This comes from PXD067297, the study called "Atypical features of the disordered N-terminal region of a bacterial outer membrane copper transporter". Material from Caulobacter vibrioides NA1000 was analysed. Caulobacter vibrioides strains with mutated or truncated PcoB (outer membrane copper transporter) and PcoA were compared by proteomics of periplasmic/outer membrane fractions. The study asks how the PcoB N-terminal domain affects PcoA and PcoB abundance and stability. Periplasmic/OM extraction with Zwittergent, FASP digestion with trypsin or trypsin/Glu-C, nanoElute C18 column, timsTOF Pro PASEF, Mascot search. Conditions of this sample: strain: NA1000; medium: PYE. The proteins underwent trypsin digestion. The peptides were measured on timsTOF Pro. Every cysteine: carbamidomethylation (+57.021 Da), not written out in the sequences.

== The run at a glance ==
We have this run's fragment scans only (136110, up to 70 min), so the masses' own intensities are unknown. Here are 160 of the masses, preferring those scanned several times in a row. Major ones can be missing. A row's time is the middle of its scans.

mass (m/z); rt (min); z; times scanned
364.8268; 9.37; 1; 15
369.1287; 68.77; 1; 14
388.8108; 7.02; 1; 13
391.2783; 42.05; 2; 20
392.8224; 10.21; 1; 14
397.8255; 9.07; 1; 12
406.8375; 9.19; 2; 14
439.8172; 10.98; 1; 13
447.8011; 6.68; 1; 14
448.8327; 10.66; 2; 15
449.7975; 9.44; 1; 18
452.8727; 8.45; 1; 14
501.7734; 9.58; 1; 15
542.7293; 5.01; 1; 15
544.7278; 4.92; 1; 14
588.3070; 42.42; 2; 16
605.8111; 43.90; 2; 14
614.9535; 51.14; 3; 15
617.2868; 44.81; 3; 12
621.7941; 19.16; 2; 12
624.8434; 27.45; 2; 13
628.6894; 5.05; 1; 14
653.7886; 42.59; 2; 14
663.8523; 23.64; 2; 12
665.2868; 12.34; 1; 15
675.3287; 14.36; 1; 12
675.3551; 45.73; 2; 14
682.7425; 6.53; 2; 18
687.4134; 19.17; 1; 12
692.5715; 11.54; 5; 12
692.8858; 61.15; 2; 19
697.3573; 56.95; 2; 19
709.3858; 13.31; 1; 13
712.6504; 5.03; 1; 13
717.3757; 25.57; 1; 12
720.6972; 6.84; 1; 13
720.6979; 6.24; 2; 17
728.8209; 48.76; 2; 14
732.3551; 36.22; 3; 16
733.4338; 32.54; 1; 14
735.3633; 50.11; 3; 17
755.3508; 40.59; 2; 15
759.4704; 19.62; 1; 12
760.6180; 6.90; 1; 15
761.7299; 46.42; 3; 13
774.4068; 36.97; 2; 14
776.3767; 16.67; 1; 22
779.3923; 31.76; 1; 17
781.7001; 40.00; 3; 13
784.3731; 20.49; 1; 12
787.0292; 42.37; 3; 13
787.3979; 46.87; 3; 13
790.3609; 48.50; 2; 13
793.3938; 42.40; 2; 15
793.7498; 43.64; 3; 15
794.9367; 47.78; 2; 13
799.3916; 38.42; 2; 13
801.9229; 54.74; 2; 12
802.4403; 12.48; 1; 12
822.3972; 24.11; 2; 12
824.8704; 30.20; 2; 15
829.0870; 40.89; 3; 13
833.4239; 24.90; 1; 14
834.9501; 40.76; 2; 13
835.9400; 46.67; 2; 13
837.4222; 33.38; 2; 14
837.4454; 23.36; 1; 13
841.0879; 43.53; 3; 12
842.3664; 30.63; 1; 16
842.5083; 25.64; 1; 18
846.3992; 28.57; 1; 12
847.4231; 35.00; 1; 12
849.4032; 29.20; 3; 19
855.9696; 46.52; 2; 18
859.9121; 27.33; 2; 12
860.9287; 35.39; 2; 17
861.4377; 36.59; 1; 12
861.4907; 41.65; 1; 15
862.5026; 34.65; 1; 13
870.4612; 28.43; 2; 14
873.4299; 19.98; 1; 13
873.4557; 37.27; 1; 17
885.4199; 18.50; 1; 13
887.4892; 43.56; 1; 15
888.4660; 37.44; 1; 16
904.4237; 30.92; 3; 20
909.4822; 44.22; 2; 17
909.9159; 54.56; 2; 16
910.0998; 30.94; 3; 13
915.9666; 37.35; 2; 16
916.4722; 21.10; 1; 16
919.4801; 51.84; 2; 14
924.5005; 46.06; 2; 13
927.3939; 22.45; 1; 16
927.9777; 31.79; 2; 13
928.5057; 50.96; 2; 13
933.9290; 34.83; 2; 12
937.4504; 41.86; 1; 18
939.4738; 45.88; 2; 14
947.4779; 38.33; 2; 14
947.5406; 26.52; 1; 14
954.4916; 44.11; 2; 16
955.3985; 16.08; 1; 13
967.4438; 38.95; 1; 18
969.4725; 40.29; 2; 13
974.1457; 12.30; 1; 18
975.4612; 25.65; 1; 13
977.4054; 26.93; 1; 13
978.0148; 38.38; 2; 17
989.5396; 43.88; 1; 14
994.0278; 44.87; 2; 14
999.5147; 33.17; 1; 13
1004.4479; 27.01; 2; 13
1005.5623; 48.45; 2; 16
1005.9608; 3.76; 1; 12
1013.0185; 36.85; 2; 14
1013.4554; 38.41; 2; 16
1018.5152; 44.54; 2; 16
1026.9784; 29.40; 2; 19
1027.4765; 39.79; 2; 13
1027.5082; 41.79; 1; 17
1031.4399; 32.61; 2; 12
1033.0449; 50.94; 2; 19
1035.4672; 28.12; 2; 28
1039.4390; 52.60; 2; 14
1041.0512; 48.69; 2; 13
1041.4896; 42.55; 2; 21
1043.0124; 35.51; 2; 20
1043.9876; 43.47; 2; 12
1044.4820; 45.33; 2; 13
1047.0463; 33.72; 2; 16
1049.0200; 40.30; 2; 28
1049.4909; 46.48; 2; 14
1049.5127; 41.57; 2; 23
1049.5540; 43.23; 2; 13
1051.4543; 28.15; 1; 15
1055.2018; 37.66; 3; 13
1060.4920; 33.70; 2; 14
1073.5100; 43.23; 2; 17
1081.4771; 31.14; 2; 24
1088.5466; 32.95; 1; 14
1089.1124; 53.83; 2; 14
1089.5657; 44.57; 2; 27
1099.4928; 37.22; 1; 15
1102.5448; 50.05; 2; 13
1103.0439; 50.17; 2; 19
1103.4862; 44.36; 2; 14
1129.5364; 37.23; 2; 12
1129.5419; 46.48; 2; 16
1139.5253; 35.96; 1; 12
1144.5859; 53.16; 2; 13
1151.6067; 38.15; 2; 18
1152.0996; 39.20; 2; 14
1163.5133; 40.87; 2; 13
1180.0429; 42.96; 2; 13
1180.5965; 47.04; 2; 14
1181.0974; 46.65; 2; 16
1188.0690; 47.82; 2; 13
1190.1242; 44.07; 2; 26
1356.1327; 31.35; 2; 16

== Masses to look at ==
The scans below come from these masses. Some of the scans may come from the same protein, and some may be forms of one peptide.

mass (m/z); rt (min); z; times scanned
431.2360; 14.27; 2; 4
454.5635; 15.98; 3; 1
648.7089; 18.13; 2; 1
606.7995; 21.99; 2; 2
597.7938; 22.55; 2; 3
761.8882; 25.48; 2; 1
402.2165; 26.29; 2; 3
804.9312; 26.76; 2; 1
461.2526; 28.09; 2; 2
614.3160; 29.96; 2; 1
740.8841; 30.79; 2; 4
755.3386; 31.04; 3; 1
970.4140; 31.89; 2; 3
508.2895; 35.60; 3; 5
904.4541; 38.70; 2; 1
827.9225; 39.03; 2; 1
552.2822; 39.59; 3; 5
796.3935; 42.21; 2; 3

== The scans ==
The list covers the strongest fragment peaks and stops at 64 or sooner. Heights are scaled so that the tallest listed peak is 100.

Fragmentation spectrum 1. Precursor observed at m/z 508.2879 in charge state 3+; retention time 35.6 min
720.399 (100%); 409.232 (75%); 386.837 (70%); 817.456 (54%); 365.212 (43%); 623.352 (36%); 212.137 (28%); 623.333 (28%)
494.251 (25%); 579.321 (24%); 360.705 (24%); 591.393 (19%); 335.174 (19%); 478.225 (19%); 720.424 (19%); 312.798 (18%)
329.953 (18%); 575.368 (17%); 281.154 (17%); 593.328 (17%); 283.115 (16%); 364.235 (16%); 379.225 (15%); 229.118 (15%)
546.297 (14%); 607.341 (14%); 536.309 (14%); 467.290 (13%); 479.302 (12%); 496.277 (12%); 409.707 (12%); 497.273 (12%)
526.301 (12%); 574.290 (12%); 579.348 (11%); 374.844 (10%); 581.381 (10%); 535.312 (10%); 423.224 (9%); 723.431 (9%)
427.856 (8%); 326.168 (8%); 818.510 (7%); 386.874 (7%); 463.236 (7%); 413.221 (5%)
Best hit: IDLPPAVPPPPNAPK
Estimated probability: 99%
From: ExbD-family protein (CCNA_00324, A0A0H3C4A4)
Explained peaks:
ion	m/z
b2	229.118
y7^2	360.705
y8^2	409.232
internal DLPP	423.224
y5	526.301
b5	536.309
a6	579.348
b6	607.341
y6	623.352
y7	720.399
y8	817.456

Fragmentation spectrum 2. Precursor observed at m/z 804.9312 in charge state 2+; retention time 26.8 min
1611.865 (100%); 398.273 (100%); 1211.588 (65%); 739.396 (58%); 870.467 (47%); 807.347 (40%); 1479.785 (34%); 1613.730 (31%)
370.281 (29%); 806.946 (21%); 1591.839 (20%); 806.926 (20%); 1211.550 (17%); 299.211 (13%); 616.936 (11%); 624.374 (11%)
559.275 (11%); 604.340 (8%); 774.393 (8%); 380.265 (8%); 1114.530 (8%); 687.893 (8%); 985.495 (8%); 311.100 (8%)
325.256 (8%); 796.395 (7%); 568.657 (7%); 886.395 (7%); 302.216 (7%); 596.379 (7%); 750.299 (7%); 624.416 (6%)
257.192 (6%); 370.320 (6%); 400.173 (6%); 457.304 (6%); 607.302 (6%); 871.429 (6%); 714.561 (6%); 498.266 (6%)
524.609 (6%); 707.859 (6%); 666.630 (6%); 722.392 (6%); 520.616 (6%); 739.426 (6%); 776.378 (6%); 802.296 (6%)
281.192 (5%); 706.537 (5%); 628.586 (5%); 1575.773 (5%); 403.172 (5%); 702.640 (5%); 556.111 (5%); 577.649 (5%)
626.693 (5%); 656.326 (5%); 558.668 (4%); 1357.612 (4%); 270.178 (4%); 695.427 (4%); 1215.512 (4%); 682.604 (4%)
Best hit: KGIVPEDPTLRPASE
Estimated probability: 99%
From: Conserved hypothetical cytosolic protein (CCNA_03401, A0A0H3CET9)
Explained peaks:
ion	m/z
internal GIV	270.178
b3-H2O	281.192
b3	299.211
a4	370.281
b4-H2O	380.265
b4	398.273
y5	559.275
a6	596.379
b6	624.374
b13^2	687.893
b14-H2O^2	722.392
b7	739.396
y8	870.467
y9	985.495
y10	1114.530
y11	1211.588

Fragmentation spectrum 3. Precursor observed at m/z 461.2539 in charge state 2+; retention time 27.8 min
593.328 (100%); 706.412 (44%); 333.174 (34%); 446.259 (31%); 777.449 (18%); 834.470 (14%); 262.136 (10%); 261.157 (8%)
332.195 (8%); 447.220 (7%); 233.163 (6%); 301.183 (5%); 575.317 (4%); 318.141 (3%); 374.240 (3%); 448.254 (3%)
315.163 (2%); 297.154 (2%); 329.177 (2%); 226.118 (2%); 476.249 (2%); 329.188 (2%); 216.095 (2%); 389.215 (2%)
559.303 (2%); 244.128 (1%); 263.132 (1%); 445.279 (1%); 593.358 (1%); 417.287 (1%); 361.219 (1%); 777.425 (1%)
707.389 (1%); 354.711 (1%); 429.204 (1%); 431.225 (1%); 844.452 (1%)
Best hit: SGAIFIADK
Estimated probability: 99%
From: ExbD-family protein (CCNA_00324, A0A0H3C4A4)
Explained peaks:
ion	m/z
b3	216.095
internal IF-CO	233.163
y2-H2O	244.128
internal IF	261.157
y2	262.136
y3-H2O	315.163
b4	329.177
internal AIF	332.195
y3	333.174
internal IFI	374.240
internal GAIF	389.215
internal AIFI	445.279
y4	446.259
internal FIAD	447.220
a5	448.254
b5	476.249
y5-H2O	575.317
y5	593.328
y6	706.412
y7	777.449
y8	834.470

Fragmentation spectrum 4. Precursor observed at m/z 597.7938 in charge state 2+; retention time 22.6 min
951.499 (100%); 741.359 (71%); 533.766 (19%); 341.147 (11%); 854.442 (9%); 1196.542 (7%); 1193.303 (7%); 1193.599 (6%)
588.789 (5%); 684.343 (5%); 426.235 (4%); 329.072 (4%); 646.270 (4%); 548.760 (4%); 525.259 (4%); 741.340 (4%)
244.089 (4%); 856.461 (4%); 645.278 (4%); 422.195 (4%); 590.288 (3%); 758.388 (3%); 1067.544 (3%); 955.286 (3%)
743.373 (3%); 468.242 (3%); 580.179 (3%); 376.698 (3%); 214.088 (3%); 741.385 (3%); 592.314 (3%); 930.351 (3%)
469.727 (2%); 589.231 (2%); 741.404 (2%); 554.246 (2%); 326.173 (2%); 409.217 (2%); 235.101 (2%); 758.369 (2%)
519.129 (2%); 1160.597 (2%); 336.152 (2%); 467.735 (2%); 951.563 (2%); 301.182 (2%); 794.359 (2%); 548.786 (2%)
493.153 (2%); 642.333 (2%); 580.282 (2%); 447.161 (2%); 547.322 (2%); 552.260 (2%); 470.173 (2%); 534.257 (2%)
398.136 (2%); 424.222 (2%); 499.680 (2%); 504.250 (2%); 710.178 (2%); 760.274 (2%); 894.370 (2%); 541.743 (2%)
Best hit: GADPIGN[Ammonia-loss]GQLNR
Estimated probability: 15%
Competing matches: GADPIGNGQLN[Ammonia-loss]R 15%; GADPIGNGQ[Ammonia-loss]LNR 5%
The peaks do not settle the modification site.
From: Conserved hypothetical cytosolic protein (CCNA_03401, A0A0H3CET9), if the peptide is right
Explained peaks, assuming the first:
ion	m/z
b3	244.089
b4	341.147
y9-NH3^2	467.735
y10-NH3^2	525.259
y10^2	533.766
p-H2O^2	588.789
y6	684.343
y7	741.359
y8	854.442
y9	951.499

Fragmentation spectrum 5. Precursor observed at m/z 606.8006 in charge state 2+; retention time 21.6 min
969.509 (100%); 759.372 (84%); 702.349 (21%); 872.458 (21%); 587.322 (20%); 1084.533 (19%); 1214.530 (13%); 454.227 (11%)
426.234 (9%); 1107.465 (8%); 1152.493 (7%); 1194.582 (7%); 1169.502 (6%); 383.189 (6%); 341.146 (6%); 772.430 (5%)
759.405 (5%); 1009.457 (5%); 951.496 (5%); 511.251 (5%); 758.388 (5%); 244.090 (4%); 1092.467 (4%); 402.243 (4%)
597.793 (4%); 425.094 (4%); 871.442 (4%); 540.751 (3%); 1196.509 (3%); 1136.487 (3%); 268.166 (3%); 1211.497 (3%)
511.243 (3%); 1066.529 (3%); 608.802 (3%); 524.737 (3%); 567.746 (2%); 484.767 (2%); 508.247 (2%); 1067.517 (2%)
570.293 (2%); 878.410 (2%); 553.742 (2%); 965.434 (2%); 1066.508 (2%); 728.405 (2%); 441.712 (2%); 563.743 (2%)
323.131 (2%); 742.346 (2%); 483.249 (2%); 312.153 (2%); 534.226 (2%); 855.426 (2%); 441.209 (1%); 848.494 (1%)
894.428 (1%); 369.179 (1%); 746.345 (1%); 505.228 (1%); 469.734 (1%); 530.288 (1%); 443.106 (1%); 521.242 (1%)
Best hit: GADPIGN[Deamidated]GQLNR
Estimated probability: 99%
From: Conserved hypothetical cytosolic protein (CCNA_03401, A0A0H3CET9)
Explained peaks:
ion	m/z
b3	244.090
internal PIG	268.166
b4-H2O	323.131
b4	341.146
internal DPIG	383.189
y3	402.243
a5	426.234
b5	454.227
b6	511.251
y5-NH3	570.293
y5	587.322
p-H2O^2	597.793
y6	702.349
y7-NH3	742.346
y7	759.372
y8-NH3	855.426
y8	872.458
y9	969.509
y10-H2O	1066.529
y10-NH3	1067.517
y10	1084.533

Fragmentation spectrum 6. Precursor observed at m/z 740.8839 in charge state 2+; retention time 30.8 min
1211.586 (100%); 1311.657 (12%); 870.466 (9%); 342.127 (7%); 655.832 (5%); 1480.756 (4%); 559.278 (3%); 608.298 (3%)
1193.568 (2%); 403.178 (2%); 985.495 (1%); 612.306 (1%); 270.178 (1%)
Against scan 2, this peptide measures about 128.09 Da lighter. Shared peaks include that scan's y5, y8, y9 and y11. Shifted by that mass: scan 2's b4 to 270.178 (b3 here).
Best hit: GIVPEDPTLRPASE
Estimated probability: 90%
From: Conserved hypothetical cytosolic protein (CCNA_03401, A0A0H3CET9)
Explained peaks:
ion	m/z
b3	270.178
internal PED	342.127
y4	403.178
y5	559.278
y12^2	655.832
y8	870.466
y9	985.495
y11-H2O	1193.568
y11	1211.586
p	1480.756

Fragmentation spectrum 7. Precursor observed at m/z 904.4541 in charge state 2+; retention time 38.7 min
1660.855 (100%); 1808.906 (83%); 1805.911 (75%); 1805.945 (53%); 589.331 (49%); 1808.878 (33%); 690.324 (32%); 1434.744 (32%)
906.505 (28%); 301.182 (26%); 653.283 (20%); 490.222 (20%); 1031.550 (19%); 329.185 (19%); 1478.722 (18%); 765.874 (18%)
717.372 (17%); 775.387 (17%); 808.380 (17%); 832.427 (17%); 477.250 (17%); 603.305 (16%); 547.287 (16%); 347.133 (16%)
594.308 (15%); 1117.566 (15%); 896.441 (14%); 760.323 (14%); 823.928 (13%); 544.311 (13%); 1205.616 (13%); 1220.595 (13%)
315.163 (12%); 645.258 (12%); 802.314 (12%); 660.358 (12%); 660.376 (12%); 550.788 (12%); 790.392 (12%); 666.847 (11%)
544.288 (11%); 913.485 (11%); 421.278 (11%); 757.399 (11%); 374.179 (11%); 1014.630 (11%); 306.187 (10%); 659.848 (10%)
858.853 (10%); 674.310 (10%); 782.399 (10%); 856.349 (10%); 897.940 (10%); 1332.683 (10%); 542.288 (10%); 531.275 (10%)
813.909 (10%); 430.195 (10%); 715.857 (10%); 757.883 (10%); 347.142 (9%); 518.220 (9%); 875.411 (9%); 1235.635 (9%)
Best hit: SGAIFIADKQSSLDNLE
Estimated probability: 99%
From: ExbD-family protein (CCNA_00324, A0A0H3C4A4)
Explained peaks:
ion	m/z
b4	329.185
internal SLDN	430.195
y4	490.222
b11-H2O^2	550.788
b6	589.331
b12-H2O^2	594.308
y5	603.305
b13^2	659.848
b7	660.376
y12^2	666.847
y6	690.324
b14^2	717.372
b8-H2O	757.399
y7-NH3	760.323
b15-NH3^2	765.874
b8	775.387
y15-NH3^2	823.928
y15^2	832.427
b10	1031.550
b12	1205.616
y12	1332.683
b16	1660.855

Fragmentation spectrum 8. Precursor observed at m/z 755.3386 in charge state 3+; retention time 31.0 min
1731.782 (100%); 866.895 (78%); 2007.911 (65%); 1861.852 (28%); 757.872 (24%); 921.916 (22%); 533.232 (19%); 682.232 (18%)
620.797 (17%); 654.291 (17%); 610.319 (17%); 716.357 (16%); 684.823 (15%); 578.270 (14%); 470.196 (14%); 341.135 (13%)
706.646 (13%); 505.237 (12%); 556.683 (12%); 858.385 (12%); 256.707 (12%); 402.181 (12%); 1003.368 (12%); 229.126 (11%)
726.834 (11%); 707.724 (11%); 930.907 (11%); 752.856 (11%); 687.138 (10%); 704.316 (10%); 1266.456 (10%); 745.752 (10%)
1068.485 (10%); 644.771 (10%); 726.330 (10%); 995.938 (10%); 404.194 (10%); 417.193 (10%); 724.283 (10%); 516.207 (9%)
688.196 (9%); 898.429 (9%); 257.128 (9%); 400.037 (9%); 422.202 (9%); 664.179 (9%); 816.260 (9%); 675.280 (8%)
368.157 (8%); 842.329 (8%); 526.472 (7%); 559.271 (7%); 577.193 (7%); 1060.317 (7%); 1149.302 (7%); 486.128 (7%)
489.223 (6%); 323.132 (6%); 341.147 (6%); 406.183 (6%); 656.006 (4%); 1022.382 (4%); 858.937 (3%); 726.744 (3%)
Best hit: AGQFEPEVEEEEEDFRAPR
Estimated probability: 75%
From: Conserved hypothetical cytosolic protein (CCNA_03401, A0A0H3CET9), if the peptide is right
Explained peaks:
ion	m/z
a3	229.126
b3	257.128
b4	404.194
a5	505.237
b5-NH3	516.207
b5	533.232
b8	858.385
y15-H2O^2	921.916
y15^2	930.907
y16-NH3^2	995.938
y17^2	1068.485
y14	1731.782
y16	2007.911

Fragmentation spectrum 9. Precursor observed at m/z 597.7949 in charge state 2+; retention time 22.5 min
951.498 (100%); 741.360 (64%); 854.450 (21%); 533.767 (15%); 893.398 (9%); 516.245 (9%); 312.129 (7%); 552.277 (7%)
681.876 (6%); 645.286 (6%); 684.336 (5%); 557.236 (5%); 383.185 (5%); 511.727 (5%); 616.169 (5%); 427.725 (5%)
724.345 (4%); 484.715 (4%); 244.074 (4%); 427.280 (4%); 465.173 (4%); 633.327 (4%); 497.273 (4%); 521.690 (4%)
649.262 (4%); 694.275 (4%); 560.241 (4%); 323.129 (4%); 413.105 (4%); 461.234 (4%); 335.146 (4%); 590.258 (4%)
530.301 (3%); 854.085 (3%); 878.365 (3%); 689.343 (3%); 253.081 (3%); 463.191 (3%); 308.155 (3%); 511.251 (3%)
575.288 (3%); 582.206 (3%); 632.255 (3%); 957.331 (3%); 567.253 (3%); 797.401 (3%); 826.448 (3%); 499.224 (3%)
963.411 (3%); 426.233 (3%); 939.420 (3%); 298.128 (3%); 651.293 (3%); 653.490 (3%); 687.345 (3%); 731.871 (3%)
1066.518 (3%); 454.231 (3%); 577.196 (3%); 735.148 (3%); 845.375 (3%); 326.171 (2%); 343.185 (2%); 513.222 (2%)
Against scan 5, this peptide measures about 18.01 Da lighter. The peaks in common include that scan's b5 and b6. Shifted by that mass: scan 5's y6 to 684.336, y7 to 741.360, y8 to 854.450, y9 to 951.498, y10 to 1066.518.
Best hit: GADPIGN[Ammonia-loss]GQLNR
Estimated probability: 70%
From: Conserved hypothetical cytosolic protein (CCNA_03401, A0A0H3CET9), if the peptide is right
Explained peaks:
ion	m/z
b4-H2O	323.129
internal DPI	326.171
a5	426.233
y8^2	427.725
b5	454.231
b6	511.251
y4	530.301
y10^2	533.767
b7-H2O	590.258
y6	684.336
y7-NH3	724.345
y7	741.360
y8	854.450
y9	951.498
y10	1066.518

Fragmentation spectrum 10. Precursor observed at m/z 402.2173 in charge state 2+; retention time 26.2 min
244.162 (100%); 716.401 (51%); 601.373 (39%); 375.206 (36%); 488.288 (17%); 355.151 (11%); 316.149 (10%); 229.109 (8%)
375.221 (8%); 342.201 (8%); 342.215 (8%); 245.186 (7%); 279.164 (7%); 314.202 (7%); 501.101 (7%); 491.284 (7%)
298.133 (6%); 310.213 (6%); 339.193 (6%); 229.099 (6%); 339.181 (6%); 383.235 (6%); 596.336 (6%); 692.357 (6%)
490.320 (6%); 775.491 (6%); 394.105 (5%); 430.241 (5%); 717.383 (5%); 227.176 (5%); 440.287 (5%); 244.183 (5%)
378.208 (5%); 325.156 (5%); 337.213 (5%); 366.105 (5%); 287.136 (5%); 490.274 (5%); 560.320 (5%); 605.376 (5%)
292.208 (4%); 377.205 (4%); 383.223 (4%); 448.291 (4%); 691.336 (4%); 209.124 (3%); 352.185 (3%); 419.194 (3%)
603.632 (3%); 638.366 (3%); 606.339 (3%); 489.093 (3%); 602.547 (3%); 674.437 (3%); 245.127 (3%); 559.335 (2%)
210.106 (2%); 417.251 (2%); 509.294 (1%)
Best hit: SDILMPK
Estimated probability: 99%
From: Conserved hypothetical cytosolic protein (CCNA_03401, A0A0H3CET9)
Explained peaks:
ion	m/z
internal IL	227.176
internal MP	229.099
y2	244.162
b3	316.149
internal DIL	342.201
y3	375.206
y4	488.288
y5	601.373
y6	716.401

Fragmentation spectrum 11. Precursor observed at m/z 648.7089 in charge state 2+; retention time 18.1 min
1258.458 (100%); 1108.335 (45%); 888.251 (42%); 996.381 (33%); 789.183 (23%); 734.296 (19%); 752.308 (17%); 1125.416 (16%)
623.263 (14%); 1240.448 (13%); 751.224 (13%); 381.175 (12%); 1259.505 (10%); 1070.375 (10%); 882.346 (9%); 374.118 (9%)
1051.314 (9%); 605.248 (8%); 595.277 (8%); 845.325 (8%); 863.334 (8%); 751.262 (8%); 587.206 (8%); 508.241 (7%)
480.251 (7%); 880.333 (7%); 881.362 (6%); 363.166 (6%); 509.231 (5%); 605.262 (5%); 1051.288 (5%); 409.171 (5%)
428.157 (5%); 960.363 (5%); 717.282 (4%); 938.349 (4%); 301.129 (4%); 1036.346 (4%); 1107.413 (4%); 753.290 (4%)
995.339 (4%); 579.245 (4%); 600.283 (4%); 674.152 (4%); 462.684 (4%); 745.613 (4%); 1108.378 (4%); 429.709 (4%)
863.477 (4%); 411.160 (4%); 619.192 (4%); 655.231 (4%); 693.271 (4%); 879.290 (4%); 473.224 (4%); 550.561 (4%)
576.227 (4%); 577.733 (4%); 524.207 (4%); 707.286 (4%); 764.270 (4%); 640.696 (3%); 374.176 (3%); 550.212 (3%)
Best hit: STGYVDEEDED with a potassium ion in place of a proton (+37.956 Da); the site is not settled
Estimated probability: 90%
From: Conserved hypothetical cytosolic protein (CCNA_03401, A0A0H3CET9)
Explained peaks:
ion	m/z
internal DEE	374.118
a4	381.175
b4	409.171
b5	508.241
b6-H2O	605.262
b6	623.263
y5	674.152
b7-H2O	734.296
b7	752.308
y6	789.183
b8-H2O	863.334
b8	881.362
y7	888.251
b9	996.381
y8	1051.314
b10-H2O	1107.413
y9	1108.335
b10	1125.416

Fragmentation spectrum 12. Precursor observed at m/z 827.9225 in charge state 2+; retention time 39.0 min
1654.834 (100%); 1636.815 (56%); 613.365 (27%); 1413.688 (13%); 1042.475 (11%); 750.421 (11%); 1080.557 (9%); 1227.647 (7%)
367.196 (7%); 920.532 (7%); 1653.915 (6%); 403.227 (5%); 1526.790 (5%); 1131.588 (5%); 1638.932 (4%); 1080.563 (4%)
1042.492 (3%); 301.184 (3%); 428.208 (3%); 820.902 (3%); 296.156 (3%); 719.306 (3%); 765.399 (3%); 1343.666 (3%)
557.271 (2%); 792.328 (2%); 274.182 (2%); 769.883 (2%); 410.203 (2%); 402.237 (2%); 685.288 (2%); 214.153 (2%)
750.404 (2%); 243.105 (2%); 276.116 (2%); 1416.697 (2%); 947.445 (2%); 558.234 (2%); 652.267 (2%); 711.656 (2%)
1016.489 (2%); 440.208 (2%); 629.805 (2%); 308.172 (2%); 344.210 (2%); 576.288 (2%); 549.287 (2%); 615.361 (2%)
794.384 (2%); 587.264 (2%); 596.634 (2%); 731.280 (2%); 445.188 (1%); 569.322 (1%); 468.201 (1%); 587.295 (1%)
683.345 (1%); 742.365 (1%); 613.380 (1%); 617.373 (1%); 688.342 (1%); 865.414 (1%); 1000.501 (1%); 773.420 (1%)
Best hit: QIADFCGLHPLEVR
Estimated probability: 99%
From: Conserved hypothetical cytosolic protein (CCNA_03401, A0A0H3CET9)
Explained peaks:
ion	m/z
a2	214.153
b3-NH3	296.156
internal GLH	308.172
y3	403.227
b4-H2O	410.203
b4	428.208
internal CGLH	468.201
b5-H2O	557.271
y5	613.365
y6	750.421
b7	792.328
y8	920.532
b9	1042.475
y9	1080.563
y10	1227.647
y12	1413.688
y13	1526.790
p	1654.834

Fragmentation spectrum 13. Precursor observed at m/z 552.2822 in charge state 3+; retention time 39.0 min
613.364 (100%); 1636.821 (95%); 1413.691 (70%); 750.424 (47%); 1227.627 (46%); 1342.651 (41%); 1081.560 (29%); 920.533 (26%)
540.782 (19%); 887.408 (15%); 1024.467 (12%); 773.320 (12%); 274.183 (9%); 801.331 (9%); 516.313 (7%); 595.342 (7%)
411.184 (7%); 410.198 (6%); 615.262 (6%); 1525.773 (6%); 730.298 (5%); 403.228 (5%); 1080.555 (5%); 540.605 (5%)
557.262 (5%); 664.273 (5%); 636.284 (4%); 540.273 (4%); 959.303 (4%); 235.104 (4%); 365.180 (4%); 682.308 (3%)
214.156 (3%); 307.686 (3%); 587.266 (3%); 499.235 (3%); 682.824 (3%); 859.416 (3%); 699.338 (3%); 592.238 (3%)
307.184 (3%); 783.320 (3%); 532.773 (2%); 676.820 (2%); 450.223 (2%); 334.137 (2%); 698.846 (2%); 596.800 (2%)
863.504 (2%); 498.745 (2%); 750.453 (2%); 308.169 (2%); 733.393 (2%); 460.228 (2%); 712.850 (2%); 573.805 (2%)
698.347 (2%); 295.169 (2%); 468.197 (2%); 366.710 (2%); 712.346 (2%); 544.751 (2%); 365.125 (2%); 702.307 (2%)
Same neutral mass as scan 12, in a different charge state and at about the same time. Shared peaks include that scan's y3, y5, y6, y8, y9, y10 and y12.
Best hit: QIADFCGLHPLEVR
Estimated probability: 99%
From: Conserved hypothetical cytosolic protein (CCNA_03401, A0A0H3CET9)
Explained peaks:
ion	m/z
a2	214.156
y2	274.183
y5^2	307.184
internal GLH	308.169
internal ADF	334.137
internal FCG	365.125
y6-H2O^2	366.710
y3	403.228
b4-H2O	410.198
b4-NH3	411.184
internal CGLH	468.197
y4	516.313
y9^2	540.782
b5-H2O	557.262
y5	613.364
b12-NH3^2	682.824
y12-H2O^2	698.347
y12-H2O^2+i	698.846
y6-NH3	733.393
y6	750.424
y7	863.504
b8-H2O	887.408
y8	920.533
b9-H2O	1024.467
y9	1080.555
y10	1227.627
y11	1342.651
y12	1413.691

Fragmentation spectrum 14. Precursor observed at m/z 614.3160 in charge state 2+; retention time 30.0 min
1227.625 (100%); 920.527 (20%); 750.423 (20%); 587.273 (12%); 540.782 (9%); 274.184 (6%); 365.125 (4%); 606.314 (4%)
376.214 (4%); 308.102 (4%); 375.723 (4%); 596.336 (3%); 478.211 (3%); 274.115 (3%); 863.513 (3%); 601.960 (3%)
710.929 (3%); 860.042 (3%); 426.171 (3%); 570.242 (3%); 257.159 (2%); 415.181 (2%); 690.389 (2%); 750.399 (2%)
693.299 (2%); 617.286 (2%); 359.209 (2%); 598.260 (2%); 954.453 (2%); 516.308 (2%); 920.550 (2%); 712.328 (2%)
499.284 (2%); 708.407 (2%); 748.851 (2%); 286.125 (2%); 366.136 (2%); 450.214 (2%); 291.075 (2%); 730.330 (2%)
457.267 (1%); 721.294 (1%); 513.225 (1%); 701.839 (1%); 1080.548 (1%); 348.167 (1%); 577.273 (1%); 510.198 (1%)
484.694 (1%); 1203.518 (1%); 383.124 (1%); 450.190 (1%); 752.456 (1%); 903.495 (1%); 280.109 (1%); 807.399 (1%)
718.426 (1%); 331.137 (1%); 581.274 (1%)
Relative to scan 13, this peptide measures about 427.21 Da lighter. Recurring here: that scan's y2, y4, y6, y7, y8, y9 and y9^2.
Best hit: FCGLHPLEVR
Estimated probability: 99%
From: Conserved hypothetical cytosolic protein (CCNA_03401, A0A0H3CET9)
Explained peaks:
ion	m/z
y2-NH3	257.159
y2	274.184
a2	280.109
b2	308.102
b3	365.125
y6^2	375.723
a4	450.214
b4	478.211
y4-NH3	499.284
y4	516.308
y9^2	540.782
y5-NH3	596.336
b6	712.328
y6	750.423
b7-H2O	807.399
y7	863.513
y8-NH3	903.495
y8	920.527
b8	954.453
y9	1080.548
p	1227.625

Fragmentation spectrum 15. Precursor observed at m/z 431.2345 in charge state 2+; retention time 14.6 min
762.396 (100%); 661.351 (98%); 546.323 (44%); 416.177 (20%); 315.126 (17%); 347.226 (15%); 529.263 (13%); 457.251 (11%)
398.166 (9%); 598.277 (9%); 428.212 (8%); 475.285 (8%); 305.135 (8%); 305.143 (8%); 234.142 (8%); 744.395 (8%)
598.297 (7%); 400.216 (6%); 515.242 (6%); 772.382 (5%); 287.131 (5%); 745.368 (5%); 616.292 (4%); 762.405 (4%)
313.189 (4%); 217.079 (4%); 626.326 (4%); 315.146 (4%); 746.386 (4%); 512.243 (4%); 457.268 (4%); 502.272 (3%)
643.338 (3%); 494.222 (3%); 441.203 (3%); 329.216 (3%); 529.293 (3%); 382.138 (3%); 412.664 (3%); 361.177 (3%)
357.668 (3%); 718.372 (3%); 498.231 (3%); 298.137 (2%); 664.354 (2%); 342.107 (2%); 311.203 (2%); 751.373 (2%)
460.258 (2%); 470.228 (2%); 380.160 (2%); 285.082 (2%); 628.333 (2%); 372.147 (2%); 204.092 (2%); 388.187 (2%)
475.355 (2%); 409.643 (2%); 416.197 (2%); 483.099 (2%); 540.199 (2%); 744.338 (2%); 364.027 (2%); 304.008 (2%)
Best hit: VTDAQISK
Estimated probability: 99%
From: Conserved hypothetical cytosolic protein (CCNA_03401, A0A0H3CET9)
Explained peaks:
ion	m/z
internal TD	217.079
y2	234.142
b3-H2O	298.137
internal DAQ	315.126
y3-H2O	329.216
y3	347.226
internal AQIS	400.216
internal TDAQ	416.177
internal DAQI	428.212
y4-H2O	457.268
y4	475.285
b5	515.242
y5-NH3	529.293
y5	546.323
b6	628.333
y6-H2O	643.338
y6	661.351
y7-H2O	744.395
y7-NH3	745.368
y7	762.396

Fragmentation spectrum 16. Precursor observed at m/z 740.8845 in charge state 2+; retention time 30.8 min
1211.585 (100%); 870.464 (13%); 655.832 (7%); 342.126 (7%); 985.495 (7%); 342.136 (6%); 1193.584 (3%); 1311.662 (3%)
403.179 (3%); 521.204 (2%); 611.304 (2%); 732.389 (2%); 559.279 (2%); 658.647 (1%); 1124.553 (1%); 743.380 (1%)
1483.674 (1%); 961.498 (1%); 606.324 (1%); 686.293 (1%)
The same precursor as scan 6 and at about the same time. The peaks in common include scan 6's y4, y5, y8, y9, y11 and y12^2.
Best hit: GIVPEDPTLRPASE
Estimated probability: 90%
From: Conserved hypothetical cytosolic protein (CCNA_03401, A0A0H3CET9)
Explained peaks:
ion	m/z
internal PED	342.126
y4	403.179
y5	559.279
b6	611.304
y12^2	655.832
y8	870.464
y9	985.495
y11-H2O	1193.584
y11	1211.585

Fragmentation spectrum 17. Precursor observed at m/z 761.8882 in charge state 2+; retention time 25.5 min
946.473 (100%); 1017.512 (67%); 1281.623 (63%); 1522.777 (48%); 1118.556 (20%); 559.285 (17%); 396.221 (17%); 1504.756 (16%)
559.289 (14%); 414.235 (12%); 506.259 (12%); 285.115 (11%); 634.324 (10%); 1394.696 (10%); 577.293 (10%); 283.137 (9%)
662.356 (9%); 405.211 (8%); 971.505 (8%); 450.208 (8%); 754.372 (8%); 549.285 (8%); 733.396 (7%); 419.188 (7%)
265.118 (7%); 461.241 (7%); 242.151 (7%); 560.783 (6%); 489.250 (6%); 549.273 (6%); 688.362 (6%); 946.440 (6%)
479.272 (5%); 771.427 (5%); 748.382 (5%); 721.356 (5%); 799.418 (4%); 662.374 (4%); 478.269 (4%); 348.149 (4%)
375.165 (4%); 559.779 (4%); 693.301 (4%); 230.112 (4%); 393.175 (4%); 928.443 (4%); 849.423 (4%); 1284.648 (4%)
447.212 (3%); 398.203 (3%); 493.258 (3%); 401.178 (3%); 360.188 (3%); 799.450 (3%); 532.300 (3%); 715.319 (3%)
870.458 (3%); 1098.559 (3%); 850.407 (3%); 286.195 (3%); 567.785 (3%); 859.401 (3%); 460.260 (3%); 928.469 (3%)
Best hit: GAIYTAPTNHVLHE
Estimated probability: 99%
From: NADH-quinone oxidoreductase chain L (nuoL, A0A0H3C8S0)
Explained peaks:
ion	m/z
b3	242.151
internal YT	265.118
y2	285.115
y3	398.203
b4	405.211
internal PTNH	450.208
b5	506.259
internal PTNHV	549.273
b6-H2O	559.289
y10^2	559.779
b6	577.293
y5	634.324
b13^2	688.362
y6	748.382
y7	849.423
y8-H2O	928.469
y8	946.473
y9	1017.512
y10	1118.556
y11	1281.623
y12	1394.696

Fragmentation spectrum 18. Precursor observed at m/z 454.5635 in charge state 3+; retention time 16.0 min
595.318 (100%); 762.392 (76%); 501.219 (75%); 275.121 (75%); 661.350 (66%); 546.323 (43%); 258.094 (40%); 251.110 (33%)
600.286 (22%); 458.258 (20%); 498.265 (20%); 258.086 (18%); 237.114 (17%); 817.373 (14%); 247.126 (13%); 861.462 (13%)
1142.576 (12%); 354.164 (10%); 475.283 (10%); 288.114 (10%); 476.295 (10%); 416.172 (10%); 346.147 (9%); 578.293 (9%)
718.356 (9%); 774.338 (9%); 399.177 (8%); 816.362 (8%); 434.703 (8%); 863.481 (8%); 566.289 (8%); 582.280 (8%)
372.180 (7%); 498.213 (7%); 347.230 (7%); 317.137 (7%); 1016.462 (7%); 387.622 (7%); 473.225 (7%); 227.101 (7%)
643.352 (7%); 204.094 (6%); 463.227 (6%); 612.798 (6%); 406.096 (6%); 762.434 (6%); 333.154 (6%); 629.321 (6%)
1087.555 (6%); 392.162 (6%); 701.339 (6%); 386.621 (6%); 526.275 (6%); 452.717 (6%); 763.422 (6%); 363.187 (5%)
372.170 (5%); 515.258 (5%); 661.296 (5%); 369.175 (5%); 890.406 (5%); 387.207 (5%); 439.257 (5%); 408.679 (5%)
Relative to scan 15, the neutral mass is about 500.21 Da heavier. Recurring here: scan 15's y3, y4, y5, y6 and y7.
Best hit: HHPEVTDAQISK
Estimated probability: 99%
From: Conserved hypothetical cytosolic protein (CCNA_03401, A0A0H3CET9)
Explained peaks:
ion	m/z
internal PE	227.101
a2	247.126
b4^2	251.110
b2	275.121
y3	347.230
b3-H2O	354.164
b3	372.180
b7^2	408.679
y4-NH3	458.258
internal HPEV	463.227
a4	473.225
y4	475.283
b4	501.219
y5	546.323
b5-H2O	582.280
b5	600.286
y6-H2O	643.352
y6	661.350
b6	701.339
y7	762.392
b7	816.362
y8	861.462
y10	1087.555

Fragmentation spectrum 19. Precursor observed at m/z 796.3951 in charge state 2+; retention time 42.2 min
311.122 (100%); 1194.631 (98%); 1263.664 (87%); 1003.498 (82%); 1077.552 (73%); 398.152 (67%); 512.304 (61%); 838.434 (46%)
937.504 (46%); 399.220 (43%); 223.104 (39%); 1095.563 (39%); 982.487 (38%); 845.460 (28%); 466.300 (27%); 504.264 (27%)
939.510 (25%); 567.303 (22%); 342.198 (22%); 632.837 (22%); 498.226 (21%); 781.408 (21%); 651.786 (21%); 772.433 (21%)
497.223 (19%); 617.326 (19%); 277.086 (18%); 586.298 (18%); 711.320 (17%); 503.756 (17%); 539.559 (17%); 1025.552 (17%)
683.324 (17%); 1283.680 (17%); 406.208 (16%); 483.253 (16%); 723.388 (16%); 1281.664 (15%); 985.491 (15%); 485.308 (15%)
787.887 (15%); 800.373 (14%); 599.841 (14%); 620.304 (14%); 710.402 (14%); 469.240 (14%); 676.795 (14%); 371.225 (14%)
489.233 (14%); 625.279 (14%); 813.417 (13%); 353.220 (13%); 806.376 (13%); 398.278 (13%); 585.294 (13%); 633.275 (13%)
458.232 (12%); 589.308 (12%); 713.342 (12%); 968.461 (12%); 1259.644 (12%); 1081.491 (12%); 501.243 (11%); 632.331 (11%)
Best hit: IIDGLGPDGVSAVSYE
Estimated probability: 99%
From: NADH-quinone oxidoreductase chain L (nuoL, A0A0H3C8S0)
Explained peaks:
ion	m/z
y2	311.122
b3	342.198
a4	371.225
y3	398.152
b4	399.220
y4	497.223
b5	512.304
b8	781.408
p-NH3^2	787.887
b9	838.434
b10	937.504
b12-H2O	1077.552
b12	1095.563
b13	1194.631
b14-H2O	1263.664
b14	1281.664

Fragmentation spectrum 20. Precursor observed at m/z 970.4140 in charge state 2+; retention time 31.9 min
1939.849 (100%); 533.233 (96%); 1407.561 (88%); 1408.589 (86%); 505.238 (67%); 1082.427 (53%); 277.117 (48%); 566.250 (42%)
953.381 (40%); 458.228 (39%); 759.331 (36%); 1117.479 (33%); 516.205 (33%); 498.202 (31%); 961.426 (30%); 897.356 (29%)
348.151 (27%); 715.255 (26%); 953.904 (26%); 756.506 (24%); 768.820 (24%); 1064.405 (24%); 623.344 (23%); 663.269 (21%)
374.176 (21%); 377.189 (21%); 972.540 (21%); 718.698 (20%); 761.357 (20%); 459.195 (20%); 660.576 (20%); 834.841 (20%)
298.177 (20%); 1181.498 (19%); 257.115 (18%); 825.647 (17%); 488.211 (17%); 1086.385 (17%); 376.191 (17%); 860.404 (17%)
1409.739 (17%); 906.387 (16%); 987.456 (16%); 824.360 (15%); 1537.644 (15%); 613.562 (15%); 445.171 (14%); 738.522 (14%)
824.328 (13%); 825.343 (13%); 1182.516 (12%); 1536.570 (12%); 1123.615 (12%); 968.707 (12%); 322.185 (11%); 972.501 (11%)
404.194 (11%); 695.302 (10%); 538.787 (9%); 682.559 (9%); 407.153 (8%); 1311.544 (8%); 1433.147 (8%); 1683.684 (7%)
Best hit: AGQFEPEVEEEEEDFR
Estimated probability: 99%
From: Conserved hypothetical cytosolic protein (CCNA_03401, A0A0H3CET9)
Explained peaks:
ion	m/z
y2	322.185
b4	404.194
a5	505.238
b5-NH3	516.205
b5	533.233
y4	566.250
y5	695.302
b7	759.331
y12^2	768.820
y6	824.328
y14^2	906.387
y7	953.381
p-H2O^2	961.426
b9	987.456
y8-H2O	1064.405
y8	1082.427
y9	1181.498
y13	1683.684

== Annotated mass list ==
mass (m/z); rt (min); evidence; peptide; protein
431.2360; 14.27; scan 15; VTDAQISK; Conserved hypothetical cytosolic protein (A0A0H3CET9)
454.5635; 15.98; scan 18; HHPEVTDAQISK; Conserved hypothetical cytosolic protein (A0A0H3CET9)
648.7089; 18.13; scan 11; STGYVDEEDED plus a potassium ion in place of a proton (+37.956 Da), site not determined; Conserved hypothetical cytosolic protein (A0A0H3CET9)
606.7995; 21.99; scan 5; GADPIGN[Deamidated]GQLNR; Conserved hypothetical cytosolic protein (A0A0H3CET9)
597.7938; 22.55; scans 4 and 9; GADPIGN[Ammonia-loss]GQLNR (uncertain); Conserved hypothetical cytosolic protein (A0A0H3CET9), if the peptide is right
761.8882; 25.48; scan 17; GAIYTAPTNHVLHE; nuoL
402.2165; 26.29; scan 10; SDILMPK; Conserved hypothetical cytosolic protein (A0A0H3CET9)
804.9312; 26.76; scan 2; KGIVPEDPTLRPASE; Conserved hypothetical cytosolic protein (A0A0H3CET9)
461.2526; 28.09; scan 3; SGAIFIADK; ExbD-family protein (A0A0H3C4A4)
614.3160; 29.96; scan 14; FCGLHPLEVR; Conserved hypothetical cytosolic protein (A0A0H3CET9)
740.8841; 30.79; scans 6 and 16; GIVPEDPTLRPASE; Conserved hypothetical cytosolic protein (A0A0H3CET9)
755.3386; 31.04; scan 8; AGQFEPEVEEEEEDFRAPR (uncertain); Conserved hypothetical cytosolic protein (A0A0H3CET9), if the peptide is right
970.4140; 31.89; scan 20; AGQFEPEVEEEEEDFR; Conserved hypothetical cytosolic protein (A0A0H3CET9)
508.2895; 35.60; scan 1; IDLPPAVPPPPNAPK; ExbD-family protein (A0A0H3C4A4)
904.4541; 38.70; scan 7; SGAIFIADKQSSLDNLE; ExbD-family protein (A0A0H3C4A4)
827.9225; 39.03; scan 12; QIADFCGLHPLEVR; Conserved hypothetical cytosolic protein (A0A0H3CET9)
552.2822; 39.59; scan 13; QIADFCGLHPLEVR; Conserved hypothetical cytosolic protein (A0A0H3CET9)
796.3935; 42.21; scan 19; IIDGLGPDGVSAVSYE; nuoL

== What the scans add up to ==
- Scans 1, 3 and 7: 3 peptides of ExbD-family protein (CCNA_00324, A0A0H3C4A4). These scans cover residues 53-67 and 79-95 of its 152 residues.
- Scans 2, 5, 6, 10, 11, 12, 13, 14, 15, 16, 18 and 20: 10 peptides of Conserved hypothetical cytosolic protein (CCNA_03401, A0A0H3CET9). These scans cover residues 2-8, 24-37, 50-61, 114-125, 182-212 and 227-237 of its 237 residues. Scans 4, 8 and 9 may belong here too.
- Scans 17 and 19: 2 peptides of NADH-quinone oxidoreductase chain L (nuoL, A0A0H3C8S0). These scans cover residues 539-552 and 635-650 of its 686 residues.